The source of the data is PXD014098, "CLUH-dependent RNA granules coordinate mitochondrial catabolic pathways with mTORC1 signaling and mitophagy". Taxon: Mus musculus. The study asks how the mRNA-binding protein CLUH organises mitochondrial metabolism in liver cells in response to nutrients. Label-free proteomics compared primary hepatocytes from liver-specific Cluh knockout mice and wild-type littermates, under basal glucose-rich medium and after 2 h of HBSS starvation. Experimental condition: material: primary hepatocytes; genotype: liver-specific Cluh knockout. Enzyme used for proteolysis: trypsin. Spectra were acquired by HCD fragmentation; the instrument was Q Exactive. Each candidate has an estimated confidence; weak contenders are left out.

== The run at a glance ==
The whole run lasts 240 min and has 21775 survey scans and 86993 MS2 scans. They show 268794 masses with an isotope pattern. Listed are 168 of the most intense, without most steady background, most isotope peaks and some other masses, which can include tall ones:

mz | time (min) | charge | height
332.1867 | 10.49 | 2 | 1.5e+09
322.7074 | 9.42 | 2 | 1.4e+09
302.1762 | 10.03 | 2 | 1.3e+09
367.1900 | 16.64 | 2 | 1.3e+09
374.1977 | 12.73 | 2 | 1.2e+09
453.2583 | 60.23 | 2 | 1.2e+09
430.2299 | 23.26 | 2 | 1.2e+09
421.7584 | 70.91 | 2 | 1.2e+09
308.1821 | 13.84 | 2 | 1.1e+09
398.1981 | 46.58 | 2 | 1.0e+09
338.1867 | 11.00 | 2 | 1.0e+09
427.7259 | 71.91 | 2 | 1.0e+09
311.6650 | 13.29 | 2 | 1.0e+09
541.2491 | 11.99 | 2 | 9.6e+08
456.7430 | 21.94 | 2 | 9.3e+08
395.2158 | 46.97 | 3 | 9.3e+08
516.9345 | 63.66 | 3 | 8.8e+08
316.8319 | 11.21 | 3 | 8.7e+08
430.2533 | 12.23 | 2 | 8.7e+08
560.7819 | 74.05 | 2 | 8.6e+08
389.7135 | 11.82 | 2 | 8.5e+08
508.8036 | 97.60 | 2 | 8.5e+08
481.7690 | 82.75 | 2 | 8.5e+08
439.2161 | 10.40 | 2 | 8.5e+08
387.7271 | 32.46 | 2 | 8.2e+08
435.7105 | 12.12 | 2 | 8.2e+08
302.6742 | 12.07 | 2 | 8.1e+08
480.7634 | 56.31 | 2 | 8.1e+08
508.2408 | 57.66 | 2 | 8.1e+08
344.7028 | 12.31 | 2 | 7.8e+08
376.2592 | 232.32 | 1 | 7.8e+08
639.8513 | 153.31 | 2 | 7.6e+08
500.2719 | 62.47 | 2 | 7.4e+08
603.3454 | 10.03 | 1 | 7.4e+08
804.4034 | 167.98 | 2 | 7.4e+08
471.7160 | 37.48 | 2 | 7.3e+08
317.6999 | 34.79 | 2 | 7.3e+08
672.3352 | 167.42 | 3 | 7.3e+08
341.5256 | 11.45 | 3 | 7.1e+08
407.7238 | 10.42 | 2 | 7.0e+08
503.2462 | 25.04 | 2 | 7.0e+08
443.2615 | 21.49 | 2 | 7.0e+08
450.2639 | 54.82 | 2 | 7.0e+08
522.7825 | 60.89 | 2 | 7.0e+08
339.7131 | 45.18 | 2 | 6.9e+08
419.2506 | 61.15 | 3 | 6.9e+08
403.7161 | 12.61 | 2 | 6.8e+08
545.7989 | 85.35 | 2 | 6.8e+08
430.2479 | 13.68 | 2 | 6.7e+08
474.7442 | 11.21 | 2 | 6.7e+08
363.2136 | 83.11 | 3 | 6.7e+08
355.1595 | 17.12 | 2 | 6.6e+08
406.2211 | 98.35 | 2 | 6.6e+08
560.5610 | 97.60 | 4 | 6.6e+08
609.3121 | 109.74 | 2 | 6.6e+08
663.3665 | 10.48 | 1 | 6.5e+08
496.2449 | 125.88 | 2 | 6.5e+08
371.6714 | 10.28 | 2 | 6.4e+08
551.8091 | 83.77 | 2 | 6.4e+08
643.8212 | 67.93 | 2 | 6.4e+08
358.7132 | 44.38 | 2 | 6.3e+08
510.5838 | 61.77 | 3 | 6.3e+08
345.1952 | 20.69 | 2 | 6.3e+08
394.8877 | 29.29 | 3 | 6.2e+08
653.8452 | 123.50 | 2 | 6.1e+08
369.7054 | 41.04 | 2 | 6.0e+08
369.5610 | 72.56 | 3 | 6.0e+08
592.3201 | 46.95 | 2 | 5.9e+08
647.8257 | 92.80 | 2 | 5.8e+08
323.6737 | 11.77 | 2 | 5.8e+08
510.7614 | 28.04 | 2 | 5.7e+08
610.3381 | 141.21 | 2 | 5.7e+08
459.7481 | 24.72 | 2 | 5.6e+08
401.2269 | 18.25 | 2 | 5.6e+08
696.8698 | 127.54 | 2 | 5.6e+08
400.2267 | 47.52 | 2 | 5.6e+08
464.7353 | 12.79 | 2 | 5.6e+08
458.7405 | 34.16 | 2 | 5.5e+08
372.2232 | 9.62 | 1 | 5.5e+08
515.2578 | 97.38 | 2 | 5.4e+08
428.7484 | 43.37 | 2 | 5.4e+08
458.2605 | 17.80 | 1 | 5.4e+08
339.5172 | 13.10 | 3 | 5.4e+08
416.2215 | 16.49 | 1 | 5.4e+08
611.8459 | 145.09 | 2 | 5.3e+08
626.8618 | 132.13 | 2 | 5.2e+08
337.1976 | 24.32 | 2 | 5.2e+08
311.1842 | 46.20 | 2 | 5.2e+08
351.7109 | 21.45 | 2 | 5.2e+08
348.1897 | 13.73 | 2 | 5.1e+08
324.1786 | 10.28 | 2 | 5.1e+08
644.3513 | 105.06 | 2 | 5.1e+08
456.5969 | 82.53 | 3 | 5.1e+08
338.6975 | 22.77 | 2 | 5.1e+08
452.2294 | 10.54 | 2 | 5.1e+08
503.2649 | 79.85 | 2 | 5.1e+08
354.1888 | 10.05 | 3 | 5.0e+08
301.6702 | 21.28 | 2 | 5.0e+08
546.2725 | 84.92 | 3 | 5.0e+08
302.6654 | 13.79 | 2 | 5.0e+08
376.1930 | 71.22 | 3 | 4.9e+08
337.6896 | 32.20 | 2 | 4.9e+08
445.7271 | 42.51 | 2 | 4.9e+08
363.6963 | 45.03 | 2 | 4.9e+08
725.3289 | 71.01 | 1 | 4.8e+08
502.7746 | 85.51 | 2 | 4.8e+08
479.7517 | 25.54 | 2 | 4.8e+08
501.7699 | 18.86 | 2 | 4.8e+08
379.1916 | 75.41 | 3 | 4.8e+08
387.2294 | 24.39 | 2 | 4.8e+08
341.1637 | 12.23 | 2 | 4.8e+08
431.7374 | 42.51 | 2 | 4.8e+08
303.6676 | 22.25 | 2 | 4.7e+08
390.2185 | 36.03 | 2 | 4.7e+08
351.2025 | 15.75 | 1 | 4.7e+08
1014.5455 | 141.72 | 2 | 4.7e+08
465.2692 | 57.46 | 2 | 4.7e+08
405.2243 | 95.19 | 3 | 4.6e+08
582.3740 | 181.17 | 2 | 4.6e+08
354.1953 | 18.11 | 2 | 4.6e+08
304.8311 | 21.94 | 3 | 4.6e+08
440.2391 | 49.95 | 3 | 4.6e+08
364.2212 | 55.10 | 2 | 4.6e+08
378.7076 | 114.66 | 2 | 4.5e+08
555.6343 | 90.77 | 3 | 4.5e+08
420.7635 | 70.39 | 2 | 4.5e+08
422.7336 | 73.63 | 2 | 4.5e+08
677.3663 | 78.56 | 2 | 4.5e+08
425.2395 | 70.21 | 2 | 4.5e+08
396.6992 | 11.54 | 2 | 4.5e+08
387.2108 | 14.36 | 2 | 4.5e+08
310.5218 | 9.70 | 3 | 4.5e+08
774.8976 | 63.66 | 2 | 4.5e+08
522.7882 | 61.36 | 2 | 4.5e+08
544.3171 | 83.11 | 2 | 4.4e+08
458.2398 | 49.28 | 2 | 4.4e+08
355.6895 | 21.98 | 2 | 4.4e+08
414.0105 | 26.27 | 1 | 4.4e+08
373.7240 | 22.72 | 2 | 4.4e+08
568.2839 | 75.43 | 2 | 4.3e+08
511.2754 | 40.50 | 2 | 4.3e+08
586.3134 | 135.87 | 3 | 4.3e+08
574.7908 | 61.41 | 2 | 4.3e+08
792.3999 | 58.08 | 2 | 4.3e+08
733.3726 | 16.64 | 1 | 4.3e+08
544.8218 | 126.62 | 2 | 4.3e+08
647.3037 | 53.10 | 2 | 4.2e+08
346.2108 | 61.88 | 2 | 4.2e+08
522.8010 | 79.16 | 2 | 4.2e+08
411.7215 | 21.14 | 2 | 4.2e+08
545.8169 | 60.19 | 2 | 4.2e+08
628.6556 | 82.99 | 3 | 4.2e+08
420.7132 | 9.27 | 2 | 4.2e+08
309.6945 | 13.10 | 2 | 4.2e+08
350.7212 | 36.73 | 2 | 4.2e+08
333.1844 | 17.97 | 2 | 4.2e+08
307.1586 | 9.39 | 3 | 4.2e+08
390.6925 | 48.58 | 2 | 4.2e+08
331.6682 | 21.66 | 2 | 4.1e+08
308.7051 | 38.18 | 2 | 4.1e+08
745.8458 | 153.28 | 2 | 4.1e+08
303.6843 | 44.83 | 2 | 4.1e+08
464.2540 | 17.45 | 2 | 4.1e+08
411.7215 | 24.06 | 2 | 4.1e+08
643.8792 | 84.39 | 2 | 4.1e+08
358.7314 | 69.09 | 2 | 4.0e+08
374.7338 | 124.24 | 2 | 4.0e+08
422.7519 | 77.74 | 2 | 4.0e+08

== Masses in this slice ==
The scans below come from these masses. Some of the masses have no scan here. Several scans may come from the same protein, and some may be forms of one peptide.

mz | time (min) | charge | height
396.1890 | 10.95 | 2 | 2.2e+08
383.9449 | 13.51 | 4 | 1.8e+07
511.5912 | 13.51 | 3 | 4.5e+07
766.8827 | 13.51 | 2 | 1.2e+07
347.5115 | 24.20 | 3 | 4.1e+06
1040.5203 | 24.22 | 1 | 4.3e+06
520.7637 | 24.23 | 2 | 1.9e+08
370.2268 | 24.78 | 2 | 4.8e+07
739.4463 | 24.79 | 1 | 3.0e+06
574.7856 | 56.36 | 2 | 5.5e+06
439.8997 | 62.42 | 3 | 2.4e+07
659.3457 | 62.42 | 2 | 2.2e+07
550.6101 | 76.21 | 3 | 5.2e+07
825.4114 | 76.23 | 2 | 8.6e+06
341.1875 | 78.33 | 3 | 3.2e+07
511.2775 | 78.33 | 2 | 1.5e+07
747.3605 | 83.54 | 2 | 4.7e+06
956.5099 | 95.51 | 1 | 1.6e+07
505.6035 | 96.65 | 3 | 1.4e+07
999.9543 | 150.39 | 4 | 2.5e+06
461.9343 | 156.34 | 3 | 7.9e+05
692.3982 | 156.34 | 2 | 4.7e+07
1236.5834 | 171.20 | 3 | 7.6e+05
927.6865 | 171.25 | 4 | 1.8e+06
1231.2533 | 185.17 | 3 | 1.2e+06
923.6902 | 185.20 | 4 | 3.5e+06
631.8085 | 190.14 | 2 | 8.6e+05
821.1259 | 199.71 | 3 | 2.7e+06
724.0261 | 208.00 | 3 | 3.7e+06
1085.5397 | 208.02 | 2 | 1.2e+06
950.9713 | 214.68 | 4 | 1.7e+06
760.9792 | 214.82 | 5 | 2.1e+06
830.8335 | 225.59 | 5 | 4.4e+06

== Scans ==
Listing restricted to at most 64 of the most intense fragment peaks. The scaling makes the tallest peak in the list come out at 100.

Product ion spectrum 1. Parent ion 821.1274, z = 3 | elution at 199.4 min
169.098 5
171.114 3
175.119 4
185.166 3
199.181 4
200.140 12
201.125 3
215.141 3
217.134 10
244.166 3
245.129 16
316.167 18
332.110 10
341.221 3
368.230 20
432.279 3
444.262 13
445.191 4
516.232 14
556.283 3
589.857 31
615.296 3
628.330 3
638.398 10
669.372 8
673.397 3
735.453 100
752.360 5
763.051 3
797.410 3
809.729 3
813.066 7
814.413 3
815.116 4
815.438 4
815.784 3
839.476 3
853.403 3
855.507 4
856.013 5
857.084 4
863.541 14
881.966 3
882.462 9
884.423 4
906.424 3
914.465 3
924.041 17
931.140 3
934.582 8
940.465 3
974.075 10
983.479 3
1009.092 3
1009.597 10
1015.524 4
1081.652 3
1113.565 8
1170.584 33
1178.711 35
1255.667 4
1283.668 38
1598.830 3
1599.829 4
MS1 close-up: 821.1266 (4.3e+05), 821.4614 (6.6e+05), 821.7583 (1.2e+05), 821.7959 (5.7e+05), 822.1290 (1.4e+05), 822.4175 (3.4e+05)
Fragment ions:
m/z 171.11: int(AV)
m/z 175.12: y1
m/z 200.14: int(AK)
m/z 217.13: int(PF-CO)
m/z 245.13: int(PF)
m/z 316.17: int(PFA)
m/z 332.11: b3
m/z 368.23: y7^2+
m/z 432.28: y8^2+
m/z 444.26: int(PFAK)
m/z 445.19: b4
m/z 516.23: b5
m/z 589.86: y11^2+
m/z 615.30: b6
m/z 638.40: y6
m/z 735.45: y7
m/z 752.36: b7
m/z 815.12: prec-H2O^3+
m/z 853.40: b8
m/z 855.51: y16^2+
m/z 856.01: y16^2+ 13C
m/z 863.54: y8
m/z 924.04: y17^2+
m/z 934.58: y9
m/z 1009.09: y19^2+
m/z 1081.65: y10
m/z 1113.57: b10
m/z 1170.58: b11
m/z 1178.71: y11
m/z 1255.67: a12
m/z 1283.67: b12
m/z 1598.83: b15
m/z 1599.83: b15 13C
Best hit: DTDIAVHTFLGIPFAKPPVGPLR 0.99

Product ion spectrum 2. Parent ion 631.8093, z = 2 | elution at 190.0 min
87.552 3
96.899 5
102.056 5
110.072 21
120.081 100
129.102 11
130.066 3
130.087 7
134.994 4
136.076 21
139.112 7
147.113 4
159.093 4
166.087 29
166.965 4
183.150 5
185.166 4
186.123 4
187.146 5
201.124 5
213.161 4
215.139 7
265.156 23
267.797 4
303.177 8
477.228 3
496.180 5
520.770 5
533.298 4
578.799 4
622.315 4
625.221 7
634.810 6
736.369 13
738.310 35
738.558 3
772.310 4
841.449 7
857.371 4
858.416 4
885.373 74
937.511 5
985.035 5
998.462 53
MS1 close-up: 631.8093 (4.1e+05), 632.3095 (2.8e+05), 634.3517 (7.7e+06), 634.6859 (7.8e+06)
Fragment ions:
m/z 102.06: E immonium
m/z 110.07: H immonium
m/z 120.08: F immonium
m/z 166.09: y1
m/z 185.17: int(LV-CO)
m/z 213.16: int(LV)
m/z 265.16: y2
m/z 496.18: b5
m/z 625.22: b6
m/z 738.31: b7
m/z 885.37: b8
m/z 998.46: b9
Best hit: ADHGDEIFLVF 0.99

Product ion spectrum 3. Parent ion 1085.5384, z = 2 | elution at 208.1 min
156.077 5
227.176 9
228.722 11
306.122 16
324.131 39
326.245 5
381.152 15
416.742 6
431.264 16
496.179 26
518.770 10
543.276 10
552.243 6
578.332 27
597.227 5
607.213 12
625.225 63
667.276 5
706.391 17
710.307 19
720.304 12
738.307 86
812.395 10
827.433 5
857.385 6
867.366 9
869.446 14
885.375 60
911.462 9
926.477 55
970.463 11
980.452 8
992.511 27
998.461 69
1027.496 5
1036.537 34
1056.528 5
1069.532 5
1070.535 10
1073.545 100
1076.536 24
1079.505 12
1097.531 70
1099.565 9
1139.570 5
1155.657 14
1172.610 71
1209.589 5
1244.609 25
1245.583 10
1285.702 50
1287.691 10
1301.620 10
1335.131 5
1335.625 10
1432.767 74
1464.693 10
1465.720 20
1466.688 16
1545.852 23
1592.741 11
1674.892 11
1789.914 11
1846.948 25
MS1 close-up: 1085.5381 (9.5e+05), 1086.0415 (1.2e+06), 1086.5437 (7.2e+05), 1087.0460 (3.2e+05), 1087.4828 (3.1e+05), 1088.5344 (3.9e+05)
Compared with scan 2, this peptide measures about 907.46 Da heavier. Recurring here: that scan's b5, b6, b7, b8 and b9. Shifted by that mass: scan 2's y1 to 1073.55 (y9 here), y2 to 1172.61 (y10 here).
Fragment ions:
m/z 306.12: b3-H2O
m/z 324.13: b3
m/z 381.15: b4
m/z 431.26: y4
m/z 496.18: b5
m/z 578.33: y5
m/z 597.23: a6
m/z 607.21: b6-H2O
m/z 625.23: b6
m/z 706.39: y6
m/z 720.30: b7-H2O
m/z 738.31: b7
m/z 857.39: a8
m/z 867.37: b8-H2O
m/z 869.45: y7
m/z 885.38: b8
m/z 926.48: y8
m/z 970.46: a9
m/z 980.45: b9-H2O
m/z 992.51: y17^2+
m/z 998.46: b9
m/z 1056.53: y9-NH3
m/z 1069.53: a10
m/z 1073.55: y9
m/z 1076.54: prec-H2O^2+
m/z 1097.53: b10
m/z 1172.61: y10
m/z 1244.61: b11
m/z 1285.70: y11
m/z 1301.62: b12
m/z 1432.77: y12
m/z 1464.69: b13
m/z 1545.85: y13
m/z 1592.74: b14
m/z 1674.89: y14
m/z 1789.91: y15
m/z 1846.95: y16
Best hit: ADHGDEIFLVFGYQFGNIK 0.99

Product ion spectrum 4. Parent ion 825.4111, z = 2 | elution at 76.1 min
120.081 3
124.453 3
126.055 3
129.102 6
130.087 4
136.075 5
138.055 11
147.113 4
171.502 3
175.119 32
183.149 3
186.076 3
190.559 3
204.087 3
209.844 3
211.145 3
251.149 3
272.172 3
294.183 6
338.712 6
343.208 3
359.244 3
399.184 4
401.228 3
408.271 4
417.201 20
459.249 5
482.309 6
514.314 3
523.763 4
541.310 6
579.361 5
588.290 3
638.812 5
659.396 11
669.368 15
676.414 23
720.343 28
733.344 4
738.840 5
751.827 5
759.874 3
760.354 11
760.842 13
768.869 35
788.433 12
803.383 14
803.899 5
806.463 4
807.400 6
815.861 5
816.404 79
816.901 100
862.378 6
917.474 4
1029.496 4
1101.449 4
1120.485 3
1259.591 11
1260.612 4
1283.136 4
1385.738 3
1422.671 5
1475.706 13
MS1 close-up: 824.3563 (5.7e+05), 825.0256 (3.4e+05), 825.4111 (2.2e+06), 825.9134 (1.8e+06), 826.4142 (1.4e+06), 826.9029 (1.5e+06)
Fragment ions:
m/z 136.08: Y immonium
m/z 175.12: y1
m/z 183.15: a2
m/z 211.15: b2
m/z 401.23: y3-NH3
m/z 459.25: y7^2+
m/z 514.31: y4-NH3
m/z 523.76: y8^2+
m/z 588.29: y9^2+
m/z 638.81: y10^2+
m/z 659.40: y5
m/z 720.34: y11^2+
m/z 733.34: b6
m/z 759.87: y12-H2O^2+
m/z 760.35: y12-NH3^2+
m/z 768.87: y12^2+
m/z 788.43: y6
m/z 816.40: prec-H2O^2+
m/z 816.90: prec-NH3^2+
m/z 862.38: b7
m/z 917.47: y7
m/z 1029.50: y8-NH3
m/z 1259.59: y10-NH3
m/z 1422.67: y11-NH3
m/z 1475.71: b12
Best hit: LPYTEEEEQLSRR 0.99

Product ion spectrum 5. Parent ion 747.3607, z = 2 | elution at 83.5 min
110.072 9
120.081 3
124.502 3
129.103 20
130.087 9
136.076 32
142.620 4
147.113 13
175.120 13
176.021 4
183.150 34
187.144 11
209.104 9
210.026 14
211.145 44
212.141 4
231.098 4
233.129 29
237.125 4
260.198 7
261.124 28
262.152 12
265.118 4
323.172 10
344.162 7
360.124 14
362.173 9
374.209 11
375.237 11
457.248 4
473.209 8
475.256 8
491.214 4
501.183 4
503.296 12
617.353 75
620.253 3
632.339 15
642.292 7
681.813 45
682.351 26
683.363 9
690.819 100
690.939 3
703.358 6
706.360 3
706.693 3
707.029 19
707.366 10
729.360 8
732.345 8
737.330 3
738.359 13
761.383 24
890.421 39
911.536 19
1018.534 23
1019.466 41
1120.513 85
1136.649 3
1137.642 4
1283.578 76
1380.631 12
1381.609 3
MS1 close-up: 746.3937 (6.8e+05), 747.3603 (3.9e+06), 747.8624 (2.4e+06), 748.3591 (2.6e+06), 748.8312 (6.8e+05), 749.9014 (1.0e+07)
Compared with scan 4, this peptide measures about 156.10 Da lighter. Recurring here: scan 4's b2 and y1. Shifted by that mass, divided by the ion's charge: that scan's y5 to 503.30 (y4 here), y6 to 632.34 (y5 here), y7 to 761.38 (y6 here), y11^2+ to 642.29 (y10^2+ here), y12^2+ to 690.82 (y11^2+ here).
Fragment ions:
m/z 136.08: Y immonium
m/z 175.12: y1
m/z 183.15: a2
m/z 211.15: b2
m/z 231.10: int(TE)
m/z 233.13: int(PY-CO)
m/z 237.13: int(YT-CO)
m/z 261.12: int(PY)
m/z 262.15: y2
m/z 265.12: int(YT)
m/z 344.16: int(PYT-H2O)
m/z 362.17: int(PYT)
m/z 374.21: b3
m/z 375.24: y3
m/z 457.25: b4-H2O
m/z 475.26: b4
m/z 491.21: int(PYTE)
m/z 503.30: y4
m/z 632.34: y5
m/z 642.29: y10^2+
m/z 681.81: y11-H2O^2+
m/z 690.82: y11^2+
m/z 738.36: prec-H2O^2+
m/z 761.38: y6
m/z 890.42: y7
m/z 1019.47: y8
m/z 1120.51: y9
m/z 1283.58: y10
m/z 1380.63: y11
Best hit: LPYTEEEEQLSR 0.99

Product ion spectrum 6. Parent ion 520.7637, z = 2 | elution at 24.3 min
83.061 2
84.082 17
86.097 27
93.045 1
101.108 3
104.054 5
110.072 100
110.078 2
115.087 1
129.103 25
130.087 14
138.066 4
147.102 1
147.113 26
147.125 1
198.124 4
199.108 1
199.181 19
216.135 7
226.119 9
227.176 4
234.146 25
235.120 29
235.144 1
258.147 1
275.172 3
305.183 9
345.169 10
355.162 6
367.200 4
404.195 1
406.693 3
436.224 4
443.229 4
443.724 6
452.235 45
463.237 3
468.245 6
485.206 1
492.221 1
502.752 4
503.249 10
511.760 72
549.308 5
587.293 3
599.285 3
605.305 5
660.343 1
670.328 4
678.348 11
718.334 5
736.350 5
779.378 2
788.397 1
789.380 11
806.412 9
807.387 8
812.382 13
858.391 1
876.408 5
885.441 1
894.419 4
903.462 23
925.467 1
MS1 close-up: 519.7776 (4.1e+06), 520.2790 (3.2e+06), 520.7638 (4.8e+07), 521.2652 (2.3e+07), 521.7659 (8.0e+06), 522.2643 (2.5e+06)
Fragment ions:
m/z 84.08: K-NH3 immonium
m/z 86.10: L/I immonium
m/z 101.11: K immonium
m/z 104.05: M immonium
m/z 110.07: H immonium
m/z 129.10: y1-H2O
m/z 130.09: y1-NH3
m/z 147.11: y1
m/z 198.12: int(PQ-CO)
m/z 216.14: y2-H2O
m/z 226.12: int(PQ)
m/z 234.15: y2
m/z 235.12: b2
m/z 305.18: y3
m/z 345.17: b3-H2O
m/z 355.16: int(PQE)
m/z 404.20: b7^2+
m/z 436.22: y4
m/z 443.23: y8-H2O^2+
m/z 443.72: y8-NH3^2+
m/z 452.24: y8^2+
m/z 468.25: int(PQEL)
m/z 492.22: b4
m/z 511.76: prec-H2O^2+
m/z 549.31: y5
m/z 587.29: b5-H2O
m/z 599.29: int(PQELM)
m/z 605.31: b5
m/z 660.34: y6-H2O
m/z 670.33: int(PQELMA)
m/z 678.35: y6
m/z 718.33: b6-H2O
m/z 736.35: b6
m/z 788.40: y7-H2O
m/z 789.38: b7-H2O
m/z 806.41: y7
m/z 807.39: b7
m/z 876.41: b8-H2O
m/z 894.42: b8
m/z 903.46: y8
Best hit: HPQELMASK 0.99

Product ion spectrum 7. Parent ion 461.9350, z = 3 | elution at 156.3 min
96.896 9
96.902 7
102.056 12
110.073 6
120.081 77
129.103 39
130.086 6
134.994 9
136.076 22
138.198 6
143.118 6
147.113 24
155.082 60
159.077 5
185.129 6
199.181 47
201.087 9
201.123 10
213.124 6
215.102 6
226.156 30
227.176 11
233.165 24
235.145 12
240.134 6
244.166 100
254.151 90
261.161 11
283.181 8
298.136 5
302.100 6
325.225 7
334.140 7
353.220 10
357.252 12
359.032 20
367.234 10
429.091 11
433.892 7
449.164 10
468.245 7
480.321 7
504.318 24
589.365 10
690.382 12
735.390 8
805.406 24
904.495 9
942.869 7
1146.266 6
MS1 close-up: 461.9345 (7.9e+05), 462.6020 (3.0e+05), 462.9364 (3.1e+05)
Fragment ions:
m/z 102.06: E immonium
m/z 120.08: F immonium
m/z 129.10: y1-H2O
m/z 130.09: y1-NH3
m/z 147.11: y1
m/z 155.08: int(PG)
m/z 199.18: a2
m/z 215.10: int(VD)
m/z 226.16: y2-H2O
m/z 227.18: b2
m/z 233.17: int(FL-CO)
m/z 244.17: y2
m/z 254.15: int(PGV)
m/z 261.16: int(FL)
m/z 302.10: int(DGE)
m/z 334.14: int(GEF)
m/z 353.22: int(PGVV)
m/z 357.25: y3
m/z 367.23: int(IPGV)
m/z 449.16: int(DGEF)
m/z 468.25: int(PGVVD)
m/z 480.32: b5
m/z 504.32: y4
m/z 690.38: y6
m/z 805.41: y7
Best hit: IIPGVVDGEFLPK 0.99

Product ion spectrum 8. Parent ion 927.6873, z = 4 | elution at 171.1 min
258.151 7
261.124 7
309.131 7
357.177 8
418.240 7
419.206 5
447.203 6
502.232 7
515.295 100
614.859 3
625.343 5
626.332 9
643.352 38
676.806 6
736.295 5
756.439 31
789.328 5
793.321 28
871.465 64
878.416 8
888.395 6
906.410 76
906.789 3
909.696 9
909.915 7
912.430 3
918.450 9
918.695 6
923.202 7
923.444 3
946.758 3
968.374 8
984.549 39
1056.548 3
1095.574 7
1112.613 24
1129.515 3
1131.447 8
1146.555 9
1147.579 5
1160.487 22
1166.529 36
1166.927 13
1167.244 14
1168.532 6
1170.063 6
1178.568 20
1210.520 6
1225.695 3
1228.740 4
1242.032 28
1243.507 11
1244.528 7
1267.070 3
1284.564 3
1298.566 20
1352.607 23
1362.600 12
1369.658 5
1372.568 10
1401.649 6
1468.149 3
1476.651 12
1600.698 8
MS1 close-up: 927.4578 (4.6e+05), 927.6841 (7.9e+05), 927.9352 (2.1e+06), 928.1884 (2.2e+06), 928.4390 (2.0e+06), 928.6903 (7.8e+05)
Fragment ions:
m/z 258.15: y5^2+
m/z 261.12: int(PY)
m/z 309.13: b3
m/z 357.18: int(QLD)
m/z 418.24: y4
m/z 447.20: int(PYW)
m/z 502.23: b10^2+
m/z 515.30: y5
m/z 625.34: y6-H2O
m/z 626.33: y6-NH3
m/z 643.35: y6
m/z 676.81: b12^2+
m/z 736.30: b7
m/z 756.44: y7
m/z 793.32: b8
m/z 871.47: y8
m/z 878.42: a9
m/z 888.40: b9-H2O
m/z 906.41: b9
m/z 984.55: y9
m/z 1095.57: y10-NH3
m/z 1112.61: y10
m/z 1160.49: b20^2+
m/z 1166.53: b11
m/z 1170.06: y20-NH3^2+
m/z 1178.57: y20^2+
m/z 1225.70: y11
m/z 1242.03: b21^2+
m/z 1298.57: b22^2+
m/z 1352.61: b12
m/z 1362.60: b23^2+
m/z 1468.15: b25-NH3^2+
m/z 1476.65: b25^2+
Best hit: HGNPNSEGLPYWPVM(ox)DHDEQYLQLDIQPSVGR 0.99

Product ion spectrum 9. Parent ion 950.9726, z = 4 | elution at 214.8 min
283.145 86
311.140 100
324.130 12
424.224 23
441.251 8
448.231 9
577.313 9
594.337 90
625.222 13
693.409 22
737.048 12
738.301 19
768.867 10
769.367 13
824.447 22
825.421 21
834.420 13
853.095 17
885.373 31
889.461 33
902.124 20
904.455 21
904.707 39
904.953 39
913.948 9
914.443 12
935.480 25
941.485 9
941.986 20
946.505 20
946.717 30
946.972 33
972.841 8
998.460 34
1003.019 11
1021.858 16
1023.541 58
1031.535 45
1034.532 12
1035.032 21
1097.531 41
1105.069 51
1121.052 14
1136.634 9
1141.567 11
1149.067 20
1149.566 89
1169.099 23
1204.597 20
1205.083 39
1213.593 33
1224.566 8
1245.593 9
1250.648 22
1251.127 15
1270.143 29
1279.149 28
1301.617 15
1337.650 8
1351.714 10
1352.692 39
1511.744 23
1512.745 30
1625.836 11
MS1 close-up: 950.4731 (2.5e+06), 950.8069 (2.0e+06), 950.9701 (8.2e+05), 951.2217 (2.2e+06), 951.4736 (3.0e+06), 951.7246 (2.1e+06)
Relative to scan 3, the neutral mass is about 1630.80 Da heavier. The peaks in common include scan 3's b3, b6, b7, b8, b9, b10 and b12.
Fragment ions:
m/z 324.13: b3
m/z 625.22: b6
m/z 737.05: y18^3+
m/z 738.30: b7
m/z 768.87: y12^2+
m/z 769.37: y12^2+ 13C
m/z 825.42: y13^2+
m/z 853.10: y21^3+
m/z 885.37: b8
m/z 889.46: y14^2+
m/z 902.12: y22^3+
m/z 904.46: y30^4+
m/z 904.71: y30^4+ 13C
m/z 904.95: y30^4+ 13C2
m/z 946.72: prec-NH3^4+
m/z 946.97: prec-NH3^4+ 13C
m/z 972.84: y24^3+
m/z 998.46: b9
m/z 1003.02: y16^2+
m/z 1021.86: y25^3+
m/z 1031.54: y17^2+
m/z 1097.53: b10
m/z 1105.07: y18^2+
m/z 1169.10: y19^2+
m/z 1270.14: y21-H2O^2+
m/z 1279.15: y21^2+
m/z 1301.62: b12
Best hit: ADHGDEIFLVFGYQFGNIKLPYTEEEEQLSRR 0.90
Further peaks fit a co-eluting peptide: FYIQGGDWGSLIC(cam)TNIAQMVPNHVK (3+, m/z 950.14): b2 311.14, b3 424.22, y5 594.34, y6 693.41, y7 824.45, y9 1023.54, y10 1136.63, b11 1224.57, b12 1337.65, y12 1351.71, y13 1511.74

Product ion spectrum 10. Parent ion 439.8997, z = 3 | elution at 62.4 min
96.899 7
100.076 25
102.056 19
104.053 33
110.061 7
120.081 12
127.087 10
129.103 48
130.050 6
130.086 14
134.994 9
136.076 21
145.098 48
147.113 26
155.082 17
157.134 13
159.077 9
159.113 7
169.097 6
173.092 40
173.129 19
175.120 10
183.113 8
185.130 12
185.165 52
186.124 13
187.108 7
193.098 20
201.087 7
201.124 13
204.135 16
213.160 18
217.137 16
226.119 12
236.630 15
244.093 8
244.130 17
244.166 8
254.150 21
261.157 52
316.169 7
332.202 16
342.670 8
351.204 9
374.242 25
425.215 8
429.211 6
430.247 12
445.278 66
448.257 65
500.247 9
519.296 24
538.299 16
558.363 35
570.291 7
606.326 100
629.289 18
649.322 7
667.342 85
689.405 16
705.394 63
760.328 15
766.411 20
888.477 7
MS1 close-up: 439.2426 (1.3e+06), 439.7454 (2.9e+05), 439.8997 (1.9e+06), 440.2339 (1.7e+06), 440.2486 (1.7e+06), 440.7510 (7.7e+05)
Fragment ions:
m/z 102.06: E immonium
m/z 104.05: M immonium
m/z 129.10: y1-H2O
m/z 130.09: y1-NH3
m/z 147.11: y1
m/z 169.10: b2-NH3
m/z 186.12: b2
m/z 244.13: y2-NH3
m/z 261.16: y2
m/z 316.17: int(MLA)
m/z 374.24: y3
m/z 429.21: b4
m/z 445.28: y4
m/z 500.25: b5
m/z 558.36: y5
m/z 629.29: b6
m/z 689.41: y6
m/z 760.33: b7
Best hit: GKNEAEMLAINK 0.99

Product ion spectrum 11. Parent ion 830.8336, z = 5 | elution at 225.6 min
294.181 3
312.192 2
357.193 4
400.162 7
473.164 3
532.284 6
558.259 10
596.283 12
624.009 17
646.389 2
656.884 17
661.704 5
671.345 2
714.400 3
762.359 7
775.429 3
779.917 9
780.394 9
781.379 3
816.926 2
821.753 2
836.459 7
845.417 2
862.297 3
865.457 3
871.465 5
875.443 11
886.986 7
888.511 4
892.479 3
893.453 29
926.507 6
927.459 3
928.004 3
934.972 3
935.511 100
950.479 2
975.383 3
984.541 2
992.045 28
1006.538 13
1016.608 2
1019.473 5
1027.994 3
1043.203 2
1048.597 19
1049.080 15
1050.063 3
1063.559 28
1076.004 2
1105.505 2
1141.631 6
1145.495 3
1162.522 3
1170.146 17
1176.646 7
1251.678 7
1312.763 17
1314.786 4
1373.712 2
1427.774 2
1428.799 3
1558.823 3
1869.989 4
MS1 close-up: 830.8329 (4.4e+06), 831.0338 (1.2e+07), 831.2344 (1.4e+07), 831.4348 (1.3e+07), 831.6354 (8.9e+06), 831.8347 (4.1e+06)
Fragment ions:
m/z 294.18: int(PVP)
m/z 312.19: int(LPT)
m/z 357.19: int(GWI)
m/z 400.16: b3
m/z 473.16: int(NNDE)
m/z 532.28: b10^2+
m/z 558.26: int(PTIMD)
m/z 596.28: b5
m/z 624.01: y16^3+
m/z 646.39: y5
m/z 656.88: y11^2+
m/z 661.70: y17^3+
m/z 714.40: y12^2+
m/z 762.36: b7-H2O
m/z 775.43: y6
m/z 779.92: y13^2+
m/z 836.46: y14^2+
m/z 865.46: a8
m/z 875.44: b8-H2O
m/z 886.99: y15^2+
m/z 888.51: y7
m/z 893.45: b8
m/z 926.51: y16-H2O^2+
m/z 935.51: y16^2+
m/z 992.05: y17^2+
m/z 1006.54: b9
m/z 1016.61: y8
m/z 1019.47: b18-NH3^2+
m/z 1027.99: b18^2+
m/z 1048.60: y18^2+
m/z 1063.56: b10
m/z 1076.00: b19-NH3^2+
m/z 1141.63: y19^2+
m/z 1170.15: y20^2+
m/z 1176.65: b11
m/z 1251.68: y21^2+
m/z 1312.76: y11
m/z 1373.71: y23^2+
m/z 1427.77: y12
m/z 1558.82: y13
Best hit: DFHPVPSIIGINNDEYGWILPTIMDPAQKIEEITRK 0.99

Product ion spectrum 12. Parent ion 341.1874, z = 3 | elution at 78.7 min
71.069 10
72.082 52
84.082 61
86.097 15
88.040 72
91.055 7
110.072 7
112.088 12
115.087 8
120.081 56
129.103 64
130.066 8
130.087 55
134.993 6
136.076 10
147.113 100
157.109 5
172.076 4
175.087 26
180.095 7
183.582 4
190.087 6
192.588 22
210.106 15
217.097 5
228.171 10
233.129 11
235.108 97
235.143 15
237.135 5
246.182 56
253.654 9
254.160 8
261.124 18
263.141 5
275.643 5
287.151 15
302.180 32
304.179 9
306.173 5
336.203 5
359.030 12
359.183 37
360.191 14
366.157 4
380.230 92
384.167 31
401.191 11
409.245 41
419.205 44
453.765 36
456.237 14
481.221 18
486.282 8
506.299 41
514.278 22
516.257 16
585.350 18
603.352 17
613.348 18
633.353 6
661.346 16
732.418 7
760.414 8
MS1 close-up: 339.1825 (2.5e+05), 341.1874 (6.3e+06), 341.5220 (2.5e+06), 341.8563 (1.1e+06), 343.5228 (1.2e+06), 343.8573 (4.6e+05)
Fragment ions:
m/z 72.08: V immonium
m/z 84.08: K-NH3 immonium
m/z 88.04: a1
m/z 112.09: R-NH3 immonium
m/z 120.08: F immonium
m/z 129.10: y1-H2O
m/z 130.09: y1-NH3
m/z 136.08: Y immonium
m/z 147.11: y1
m/z 210.11: b3^2+
m/z 228.17: y2-H2O
m/z 233.13: int(PY-CO)
m/z 235.11: a2
m/z 235.14: int(YV-CO)
m/z 246.18: y2
m/z 253.65: y4^2+
m/z 254.16: int(RP)
m/z 261.12: int(PY)
m/z 263.14: int(YV)
m/z 302.18: y5^2+
m/z 304.18: int(FR)
m/z 360.19: int(PYV)
m/z 380.23: y6^2+
m/z 401.19: b3-H2O
m/z 409.25: y3
m/z 419.21: b3
m/z 453.77: y7^2+
m/z 506.30: y4
m/z 514.28: int(RPPY)
m/z 516.26: b4
m/z 603.35: y5
Best hit: DFRPPYVK 0.99

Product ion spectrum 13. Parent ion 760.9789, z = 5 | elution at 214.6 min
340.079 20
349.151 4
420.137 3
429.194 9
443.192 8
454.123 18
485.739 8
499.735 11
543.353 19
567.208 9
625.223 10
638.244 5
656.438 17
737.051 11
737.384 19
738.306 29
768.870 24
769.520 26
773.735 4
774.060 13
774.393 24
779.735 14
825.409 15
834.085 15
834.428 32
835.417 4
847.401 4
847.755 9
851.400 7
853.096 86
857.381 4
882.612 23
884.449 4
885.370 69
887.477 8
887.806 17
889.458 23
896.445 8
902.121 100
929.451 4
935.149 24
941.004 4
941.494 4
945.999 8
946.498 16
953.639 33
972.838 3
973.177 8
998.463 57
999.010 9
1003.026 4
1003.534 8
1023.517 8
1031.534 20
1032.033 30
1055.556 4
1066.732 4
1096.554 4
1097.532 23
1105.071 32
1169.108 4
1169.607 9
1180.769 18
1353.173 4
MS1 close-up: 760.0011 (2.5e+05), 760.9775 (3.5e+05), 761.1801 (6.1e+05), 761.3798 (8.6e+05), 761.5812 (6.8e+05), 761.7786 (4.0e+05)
The same neutral mass as scan 9, at another charge and at about the same time. The peaks in common include scan 9's y16^2+, y17^2+, y18^2+, y18^3+, y19^2+, y21^3+, y22^3+ and y24^3+.
Fragment ions:
m/z 349.15: int(GYQ)
m/z 443.19: b8^2+
m/z 499.74: b9^2+
m/z 625.22: b6
m/z 737.05: y18^3+
m/z 737.38: y18^3+ 13C
m/z 738.31: b7
m/z 768.87: y12^2+
m/z 779.74: y19^3+
m/z 825.41: y13^2+
m/z 834.09: y20^3+
m/z 853.10: y21^3+
m/z 857.38: a8
m/z 885.37: b8
m/z 889.46: y14^2+
m/z 902.12: y22^3+
m/z 935.15: y23^3+
m/z 946.00: y15^2+
m/z 946.50: y15^2+ 13C
m/z 972.84: y24^3+
m/z 973.18: y24^3+ 13C
m/z 998.46: b9
m/z 1003.03: y16^2+
m/z 1003.53: y16^2+ 13C
m/z 1031.53: y17^2+
m/z 1032.03: y17^2+ 13C
m/z 1096.55: y18-NH3^2+
m/z 1097.53: b10
m/z 1105.07: y18^2+
m/z 1169.11: y19^2+
m/z 1169.61: y19^2+ 13C
Best hit: ADHGDEIFLVFGYQFGNIKLPYTEEEEQLSRR 0.90

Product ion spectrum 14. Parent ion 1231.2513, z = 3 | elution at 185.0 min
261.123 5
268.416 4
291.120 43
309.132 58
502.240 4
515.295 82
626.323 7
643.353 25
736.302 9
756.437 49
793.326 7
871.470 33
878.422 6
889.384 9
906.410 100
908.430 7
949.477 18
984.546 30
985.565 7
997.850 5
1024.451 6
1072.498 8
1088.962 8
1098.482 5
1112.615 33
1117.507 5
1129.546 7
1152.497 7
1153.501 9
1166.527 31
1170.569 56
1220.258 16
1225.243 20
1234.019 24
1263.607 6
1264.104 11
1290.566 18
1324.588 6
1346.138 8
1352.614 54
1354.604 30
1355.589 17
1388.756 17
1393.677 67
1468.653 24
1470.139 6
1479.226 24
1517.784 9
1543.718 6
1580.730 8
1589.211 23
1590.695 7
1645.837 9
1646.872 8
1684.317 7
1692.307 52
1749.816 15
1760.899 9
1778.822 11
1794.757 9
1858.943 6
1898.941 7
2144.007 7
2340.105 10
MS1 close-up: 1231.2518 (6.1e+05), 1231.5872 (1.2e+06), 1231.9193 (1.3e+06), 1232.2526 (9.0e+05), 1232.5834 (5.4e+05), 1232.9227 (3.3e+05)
Against scan 8, this peptide measures about 15.99 Da lighter. The peaks in common include scan 8's b11, b12, y5, y6, y7, y8, y9 and y10. Shifted by that mass, divided by the ion's charge: that scan's b20^2+ to 1152.50, b21^2+ to 1234.02, b22^2+ to 1290.57, b23^2+ to 1354.60, b25^2+ to 1468.65.
Fragment ions:
m/z 261.12: int(PY)
m/z 291.12: b3-H2O
m/z 309.13: b3
m/z 502.24: b10^2+
m/z 515.30: y5
m/z 626.32: y6-NH3
m/z 643.35: y6
m/z 736.30: b7
m/z 756.44: y7
m/z 793.33: b8
m/z 871.47: y8
m/z 889.38: b9-NH3
m/z 906.41: b9
m/z 949.48: y16^2+
m/z 984.55: y9
m/z 1072.50: y18^2+
m/z 1112.62: y10
m/z 1152.50: b20^2+
m/z 1166.53: b11
m/z 1170.57: y20^2+
m/z 1225.24: prec-H2O^3+
m/z 1234.02: b21^2+
m/z 1263.61: y21^2+
m/z 1264.10: y21^2+ 13C
m/z 1290.57: b22^2+
m/z 1352.61: b12
m/z 1354.60: b23^2+
m/z 1388.76: y12
m/z 1393.68: y23^2+
m/z 1468.65: b25^2+
m/z 1580.73: b27-NH3^2+
m/z 1589.21: b27^2+
m/z 1645.84: y14
m/z 1692.31: y29^2+
m/z 1760.90: y15
m/z 2144.01: y18
m/z 2340.11: y20
Best hit: HGNPNSEGLPYWPVMDHDEQYLQLDIQPSVGR 0.99

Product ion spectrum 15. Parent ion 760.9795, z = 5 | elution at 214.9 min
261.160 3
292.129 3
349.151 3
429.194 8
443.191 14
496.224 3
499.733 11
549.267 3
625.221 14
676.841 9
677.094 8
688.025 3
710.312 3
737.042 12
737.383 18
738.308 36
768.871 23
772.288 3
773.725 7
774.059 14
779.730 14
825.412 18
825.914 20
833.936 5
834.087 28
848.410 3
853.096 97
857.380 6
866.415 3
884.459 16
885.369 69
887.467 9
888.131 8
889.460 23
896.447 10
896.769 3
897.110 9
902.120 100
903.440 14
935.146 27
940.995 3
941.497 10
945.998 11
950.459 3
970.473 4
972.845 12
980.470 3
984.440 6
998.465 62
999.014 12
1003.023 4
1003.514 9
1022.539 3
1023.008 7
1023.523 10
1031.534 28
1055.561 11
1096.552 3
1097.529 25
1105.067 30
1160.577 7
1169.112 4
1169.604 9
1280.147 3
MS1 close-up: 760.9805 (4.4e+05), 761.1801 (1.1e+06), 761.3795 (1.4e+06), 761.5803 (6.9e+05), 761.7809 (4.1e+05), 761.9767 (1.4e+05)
Same neutral mass as scan 9, at another charge and at about the same time. Recurring here: that scan's y14^2+, y16^2+, y17^2+, y18^2+, y18^3+, y21^3+, y22^3+ and y24^3+.
Fragment ions:
m/z 261.16: int(IF)
m/z 292.13: int(YQ)
m/z 349.15: int(GYQ)
m/z 443.19: b8^2+
m/z 499.73: b9^2+
m/z 549.27: b10^2+
m/z 625.22: b6
m/z 688.03: y17^3+
m/z 710.31: a7
m/z 737.04: y18^3+
m/z 738.31: b7
m/z 768.87: y12^2+
m/z 779.73: y19^3+
m/z 825.41: y13^2+
m/z 825.91: y13^2+ 13C
m/z 834.09: y20^3+
m/z 853.10: y21^3+
m/z 857.38: a8
m/z 885.37: b8
m/z 889.46: y14^2+
m/z 902.12: y22^3+
m/z 935.15: y23^3+
m/z 946.00: y15^2+
m/z 972.85: y24^3+
m/z 998.47: b9
m/z 1003.02: y16^2+
m/z 1022.54: y17-H2O^2+
m/z 1031.53: y17^2+
m/z 1096.55: y18-NH3^2+
m/z 1097.53: b10
m/z 1105.07: y18^2+
m/z 1160.58: y19-NH3^2+
Best hit: ADHGDEIFLVFGYQFGNIKLPYTEEEEQLSRR 0.90

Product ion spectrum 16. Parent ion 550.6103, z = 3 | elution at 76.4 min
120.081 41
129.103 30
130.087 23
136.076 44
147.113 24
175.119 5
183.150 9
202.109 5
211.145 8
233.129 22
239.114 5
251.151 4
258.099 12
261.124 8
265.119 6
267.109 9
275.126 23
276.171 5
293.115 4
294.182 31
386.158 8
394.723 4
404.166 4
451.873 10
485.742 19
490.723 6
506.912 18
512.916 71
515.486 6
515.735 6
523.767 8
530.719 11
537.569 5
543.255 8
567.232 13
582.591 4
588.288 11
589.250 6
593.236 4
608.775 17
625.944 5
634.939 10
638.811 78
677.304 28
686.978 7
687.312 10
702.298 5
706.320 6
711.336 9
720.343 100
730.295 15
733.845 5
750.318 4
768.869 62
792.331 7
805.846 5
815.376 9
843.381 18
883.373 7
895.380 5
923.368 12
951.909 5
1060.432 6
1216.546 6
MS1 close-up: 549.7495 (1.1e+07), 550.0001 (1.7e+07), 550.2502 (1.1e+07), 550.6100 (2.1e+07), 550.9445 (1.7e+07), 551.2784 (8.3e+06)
The same neutral mass as scan 4, in a different charge state and at about the same time. Recurring here: that scan's b2, y1, y8^2+, y9^2+, y10^2+, y11^2+ and y12^2+.
Fragment ions:
m/z 136.08: Y immonium
m/z 175.12: y1
m/z 183.15: a2
m/z 211.15: b2
m/z 394.72: y6^2+
m/z 512.92: y12^3+
m/z 523.77: y8^2+
m/z 588.29: y9^2+
m/z 638.81: y10^2+
m/z 711.34: y11-H2O^2+
m/z 720.34: y11^2+
m/z 768.87: y12^2+
Best hit: LPYTEEEEQLSRR 0.99
Further peaks fit a co-eluting peptide: HHEYYLHMDGRGNYEFK (4+, m/z 549.75): y1 147.11, b2 275.13, y2 294.18, b3 404.17, b4 567.23, b5 730.30, b6 843.38, y10 1216.55

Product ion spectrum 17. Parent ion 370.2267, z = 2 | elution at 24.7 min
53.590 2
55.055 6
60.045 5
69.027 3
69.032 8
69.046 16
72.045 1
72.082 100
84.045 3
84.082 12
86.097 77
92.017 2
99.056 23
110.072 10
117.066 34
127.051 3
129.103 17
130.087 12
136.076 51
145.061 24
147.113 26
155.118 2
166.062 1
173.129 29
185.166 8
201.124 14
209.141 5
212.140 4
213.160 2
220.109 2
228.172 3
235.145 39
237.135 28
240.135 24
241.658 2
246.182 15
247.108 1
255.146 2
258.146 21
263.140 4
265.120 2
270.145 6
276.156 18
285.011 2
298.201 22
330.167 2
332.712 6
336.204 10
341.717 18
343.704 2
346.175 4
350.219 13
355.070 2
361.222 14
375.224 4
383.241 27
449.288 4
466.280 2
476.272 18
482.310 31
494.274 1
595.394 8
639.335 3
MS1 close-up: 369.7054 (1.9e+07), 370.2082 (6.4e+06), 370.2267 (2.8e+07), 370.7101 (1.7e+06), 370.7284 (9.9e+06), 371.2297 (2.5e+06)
Fragment ions:
m/z 60.05: S immonium
m/z 72.08: V immonium
m/z 84.08: K-NH3 immonium
m/z 86.10: L/I immonium
m/z 110.07: H immonium
m/z 117.07: a2
m/z 127.05: b2-H2O
m/z 129.10: y1-H2O
m/z 130.09: y1-NH3
m/z 145.06: b2
m/z 147.11: y1
m/z 173.13: int(SL-CO)
m/z 185.17: int(LV-CO)
m/z 201.12: int(SL)
m/z 209.14: int(VH-CO)
m/z 213.16: int(LV)
m/z 228.17: y2-H2O
m/z 237.14: int(VH)
m/z 240.14: b3-H2O
m/z 241.66: y4^2+
m/z 246.18: y2
m/z 258.15: b3
m/z 298.20: y5^2+
m/z 332.71: y6-H2O^2+
m/z 336.20: int(VHV)
m/z 341.72: y6^2+
m/z 350.22: int(LVH)
m/z 361.22: prec-H2O^2+
m/z 383.24: y3
m/z 449.29: int(LVHV)
m/z 466.28: a5
m/z 482.31: y4
m/z 494.27: b5
m/z 595.39: y5
Best hit: GSLVHVK 0.99

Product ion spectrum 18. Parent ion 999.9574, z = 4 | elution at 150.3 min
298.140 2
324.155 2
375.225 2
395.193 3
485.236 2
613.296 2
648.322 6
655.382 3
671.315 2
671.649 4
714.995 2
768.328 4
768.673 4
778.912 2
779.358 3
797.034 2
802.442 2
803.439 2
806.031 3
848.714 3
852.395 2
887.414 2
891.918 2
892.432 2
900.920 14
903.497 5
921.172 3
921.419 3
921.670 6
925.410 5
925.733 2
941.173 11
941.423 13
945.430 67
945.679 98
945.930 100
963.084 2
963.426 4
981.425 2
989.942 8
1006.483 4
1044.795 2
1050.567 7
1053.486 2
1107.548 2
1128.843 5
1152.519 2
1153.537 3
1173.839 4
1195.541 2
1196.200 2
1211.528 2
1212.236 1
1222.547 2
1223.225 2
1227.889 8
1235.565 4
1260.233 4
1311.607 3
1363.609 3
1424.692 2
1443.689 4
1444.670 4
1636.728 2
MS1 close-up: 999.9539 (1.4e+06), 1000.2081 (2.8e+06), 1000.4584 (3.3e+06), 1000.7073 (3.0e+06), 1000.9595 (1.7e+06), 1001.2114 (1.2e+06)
Fragment ions:
m/z 375.23: y3
m/z 613.30: b6
m/z 648.32: y6
m/z 768.67: y20^3+
m/z 779.36: y7
m/z 892.43: y8
m/z 921.42: b25^3+
m/z 941.42: b18^2+
m/z 945.43: y34^4+
m/z 945.68: y34^4+ 13C
m/z 945.93: y34^4+ 13C2
m/z 981.43: y17-NH3^2+
m/z 989.94: y17^2+
m/z 1006.48: y9
m/z 1053.49: y28^3+
m/z 1128.84: y30^3+
m/z 1152.52: y20^2+
m/z 1195.54: y32^3+
m/z 1227.89: y33^3+
m/z 1235.57: y11
m/z 1260.23: y34^3+
m/z 1363.61: y12
m/z 1636.73: y14
Best hit: FAPPEAPEPWSGVRDGTSHPNMC(cam)LQNDNLMGSEDLK 0.90

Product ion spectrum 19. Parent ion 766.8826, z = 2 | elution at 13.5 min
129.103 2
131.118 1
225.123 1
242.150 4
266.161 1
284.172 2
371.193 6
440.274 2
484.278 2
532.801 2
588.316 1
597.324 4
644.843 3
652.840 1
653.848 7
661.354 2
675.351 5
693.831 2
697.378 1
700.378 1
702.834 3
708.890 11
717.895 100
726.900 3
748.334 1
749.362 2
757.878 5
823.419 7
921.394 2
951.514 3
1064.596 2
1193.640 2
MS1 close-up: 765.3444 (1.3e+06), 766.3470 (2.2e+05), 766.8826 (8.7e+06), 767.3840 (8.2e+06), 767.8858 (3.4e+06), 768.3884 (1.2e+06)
Fragment ions:
m/z 129.10: y1-H2O
m/z 225.12: b2-NH3
m/z 242.15: b2
m/z 266.16: y2-H2O
m/z 284.17: y2
m/z 371.19: b3
m/z 440.27: y3
m/z 484.28: b4
m/z 532.80: y9-H3PO4^2+
m/z 597.32: y10-H3PO4^2+
m/z 644.84: b11-H3PO4^2+
m/z 661.35: y11-H3PO4^2+
m/z 693.83: b11^2+
m/z 697.38: y5
m/z 717.90: prec-H3PO4^2+
m/z 757.88: prec-H2O^2+
m/z 823.42: y7-H3PO4
m/z 921.39: y7
m/z 951.51: y8-H3PO4
m/z 1064.60: y9-H3PO4
m/z 1193.64: y10-H3PO4
Best hit: IQELKGS(ph)QERHK 0.90

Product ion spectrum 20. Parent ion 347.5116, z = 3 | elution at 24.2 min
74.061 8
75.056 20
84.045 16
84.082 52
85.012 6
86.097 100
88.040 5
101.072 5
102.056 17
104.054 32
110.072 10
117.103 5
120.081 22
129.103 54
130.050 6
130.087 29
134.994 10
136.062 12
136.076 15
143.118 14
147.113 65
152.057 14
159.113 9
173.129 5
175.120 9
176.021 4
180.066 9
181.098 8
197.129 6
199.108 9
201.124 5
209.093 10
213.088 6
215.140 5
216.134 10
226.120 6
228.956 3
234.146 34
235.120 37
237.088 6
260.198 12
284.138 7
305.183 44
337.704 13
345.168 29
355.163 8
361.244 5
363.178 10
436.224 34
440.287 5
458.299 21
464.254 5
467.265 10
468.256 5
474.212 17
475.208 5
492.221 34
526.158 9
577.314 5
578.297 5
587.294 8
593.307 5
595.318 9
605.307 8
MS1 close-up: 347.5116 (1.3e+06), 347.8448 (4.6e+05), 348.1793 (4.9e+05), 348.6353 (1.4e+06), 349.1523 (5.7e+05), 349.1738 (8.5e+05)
The same neutral mass as scan 6, at another charge and at about the same time. Shared peaks include that scan's b2, b4, b5, y1, y2, y3 and y4.
Fragment ions:
m/z 74.06: y1^2+
m/z 84.05: E-H2O immonium
m/z 84.08: K-NH3 immonium
m/z 86.10: L/I immonium
m/z 101.07: Q immonium
m/z 102.06: E immonium
m/z 104.05: M immonium
m/z 110.07: H immonium
m/z 129.10: y1-H2O
m/z 130.09: y1-NH3
m/z 147.11: y1
m/z 216.13: y2-H2O
m/z 226.12: int(PQ)
m/z 234.15: y2
m/z 235.12: b2
m/z 305.18: y3
m/z 345.17: b3-H2O
m/z 355.16: int(PQE)
m/z 363.18: b3
m/z 436.22: y4
m/z 474.21: b4-H2O
m/z 492.22: b4
m/z 577.31: a5
m/z 587.29: b5-H2O
m/z 605.31: b5
Best hit: HPQELMASK 0.99

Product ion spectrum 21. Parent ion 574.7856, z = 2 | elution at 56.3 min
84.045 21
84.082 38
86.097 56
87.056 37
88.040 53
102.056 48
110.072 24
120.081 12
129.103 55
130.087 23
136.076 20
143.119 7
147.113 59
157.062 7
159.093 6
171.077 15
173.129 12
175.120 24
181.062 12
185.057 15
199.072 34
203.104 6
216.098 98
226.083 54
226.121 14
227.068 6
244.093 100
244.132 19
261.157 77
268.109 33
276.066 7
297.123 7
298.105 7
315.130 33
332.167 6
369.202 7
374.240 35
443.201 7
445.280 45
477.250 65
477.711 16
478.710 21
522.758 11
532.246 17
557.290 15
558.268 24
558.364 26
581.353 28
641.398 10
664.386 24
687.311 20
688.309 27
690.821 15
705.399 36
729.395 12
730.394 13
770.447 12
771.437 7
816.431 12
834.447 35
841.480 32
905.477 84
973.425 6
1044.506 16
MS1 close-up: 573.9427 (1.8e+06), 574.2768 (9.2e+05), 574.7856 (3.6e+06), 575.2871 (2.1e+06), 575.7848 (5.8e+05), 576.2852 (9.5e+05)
Compared with scan 10, this peptide measures about 169.12 Da lighter. The peaks in common include scan 10's y1, y2, y3, y4 and y5.
Fragment ions:
m/z 84.05: E-H2O immonium
m/z 84.08: K-NH3 immonium
m/z 86.10: L/I immonium
m/z 87.06: a1
m/z 102.06: E immonium
m/z 129.10: y1-H2O
m/z 130.09: y1-NH3
m/z 147.11: y1
m/z 216.10: a2
m/z 226.08: b2-H2O
m/z 227.07: b2-NH3
m/z 244.09: b2
m/z 244.13: y2-NH3
m/z 261.16: y2
m/z 297.12: b3-H2O
m/z 298.11: b3-NH3
m/z 315.13: b3
m/z 332.17: int(M(ox)LA)
m/z 374.24: y3
m/z 445.28: y4
m/z 558.36: y5
m/z 641.40: y6-CH4SO
m/z 705.40: y6
m/z 770.45: y7-CH4SO
m/z 816.43: y7-H2O
m/z 834.45: y7
m/z 841.48: y8-CH4SO
m/z 905.48: y8
Best hit: NEAEM(ox)LAINK 0.99

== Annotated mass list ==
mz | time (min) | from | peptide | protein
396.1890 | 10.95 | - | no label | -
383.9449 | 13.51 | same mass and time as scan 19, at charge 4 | IQELKGS(ph)QERHK | Ces2e
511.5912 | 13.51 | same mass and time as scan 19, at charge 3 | IQELKGS(ph)QERHK | Ces2e
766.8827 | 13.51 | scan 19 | IQELKGS(ph)QERHK | Ces2e
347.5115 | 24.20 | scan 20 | HPQELMASK | Ces2e
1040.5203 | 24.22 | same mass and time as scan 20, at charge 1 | HPQELMASK | Ces2e
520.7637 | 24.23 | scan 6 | HPQELMASK | Ces2e
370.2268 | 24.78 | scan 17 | GSLVHVK | Ces2e
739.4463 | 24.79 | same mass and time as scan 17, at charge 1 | GSLVHVK | Ces2e
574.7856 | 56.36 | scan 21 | NEAEM(ox)LAINK | Ces2e
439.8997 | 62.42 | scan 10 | GKNEAEMLAINK | Ces2e
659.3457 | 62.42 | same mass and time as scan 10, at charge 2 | GKNEAEMLAINK | Ces2e
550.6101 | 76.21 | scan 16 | LPYTEEEEQLSRR | Ces2e
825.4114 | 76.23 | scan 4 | LPYTEEEEQLSRR | Ces2e
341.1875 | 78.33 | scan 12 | DFRPPYVK | Ces2e
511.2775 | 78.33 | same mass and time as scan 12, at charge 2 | DFRPPYVK | Ces2e
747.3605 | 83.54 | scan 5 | LPYTEEEEQLSR | Ces2e
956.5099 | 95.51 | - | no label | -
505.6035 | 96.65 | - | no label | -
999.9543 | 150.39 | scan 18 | FAPPEAPEPWSGVRDGTSHPNMC(cam)LQNDNLMGSEDLK | Ces2e
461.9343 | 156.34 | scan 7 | IIPGVVDGEFLPK | Ces2e
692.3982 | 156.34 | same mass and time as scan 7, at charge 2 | IIPGVVDGEFLPK | Ces2e
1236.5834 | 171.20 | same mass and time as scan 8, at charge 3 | HGNPNSEGLPYWPVM(ox)DHDEQYLQLDIQPSVGR | Ces2e
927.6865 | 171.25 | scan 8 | HGNPNSEGLPYWPVM(ox)DHDEQYLQLDIQPSVGR | Ces2e
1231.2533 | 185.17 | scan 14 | HGNPNSEGLPYWPVMDHDEQYLQLDIQPSVGR | Ces2e
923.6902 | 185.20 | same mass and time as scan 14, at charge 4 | HGNPNSEGLPYWPVMDHDEQYLQLDIQPSVGR | Ces2e
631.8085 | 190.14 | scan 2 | ADHGDEIFLVF | Ces2e
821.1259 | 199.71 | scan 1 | DTDIAVHTFLGIPFAKPPVGPLR | Ces2e
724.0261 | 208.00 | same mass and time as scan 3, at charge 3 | ADHGDEIFLVFGYQFGNIK | Ces2e
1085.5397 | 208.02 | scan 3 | ADHGDEIFLVFGYQFGNIK | Ces2e
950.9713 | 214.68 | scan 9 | ADHGDEIFLVFGYQFGNIKLPYTEEEEQLSRR | Ces2e
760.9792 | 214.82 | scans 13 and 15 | ADHGDEIFLVFGYQFGNIKLPYTEEEEQLSRR | Ces2e
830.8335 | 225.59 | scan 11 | DFHPVPSIIGINNDEYGWILPTIMDPAQKIEEITRK | Ces2e

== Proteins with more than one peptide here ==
- Scans 1, 2, 3, 4, 5, 6, 7, 8, 9, 10, 11, 12, 13, 14, 15, 16, 17, 18, 19, 20 and 21: 16 peptides of Pyrethroid hydrolase Ces2e (Ces2e, Q8BK48). These scans cover residues 43-108, 294-305, 309-366, 447-486, 497-528 and 546-557 of its 559 residues.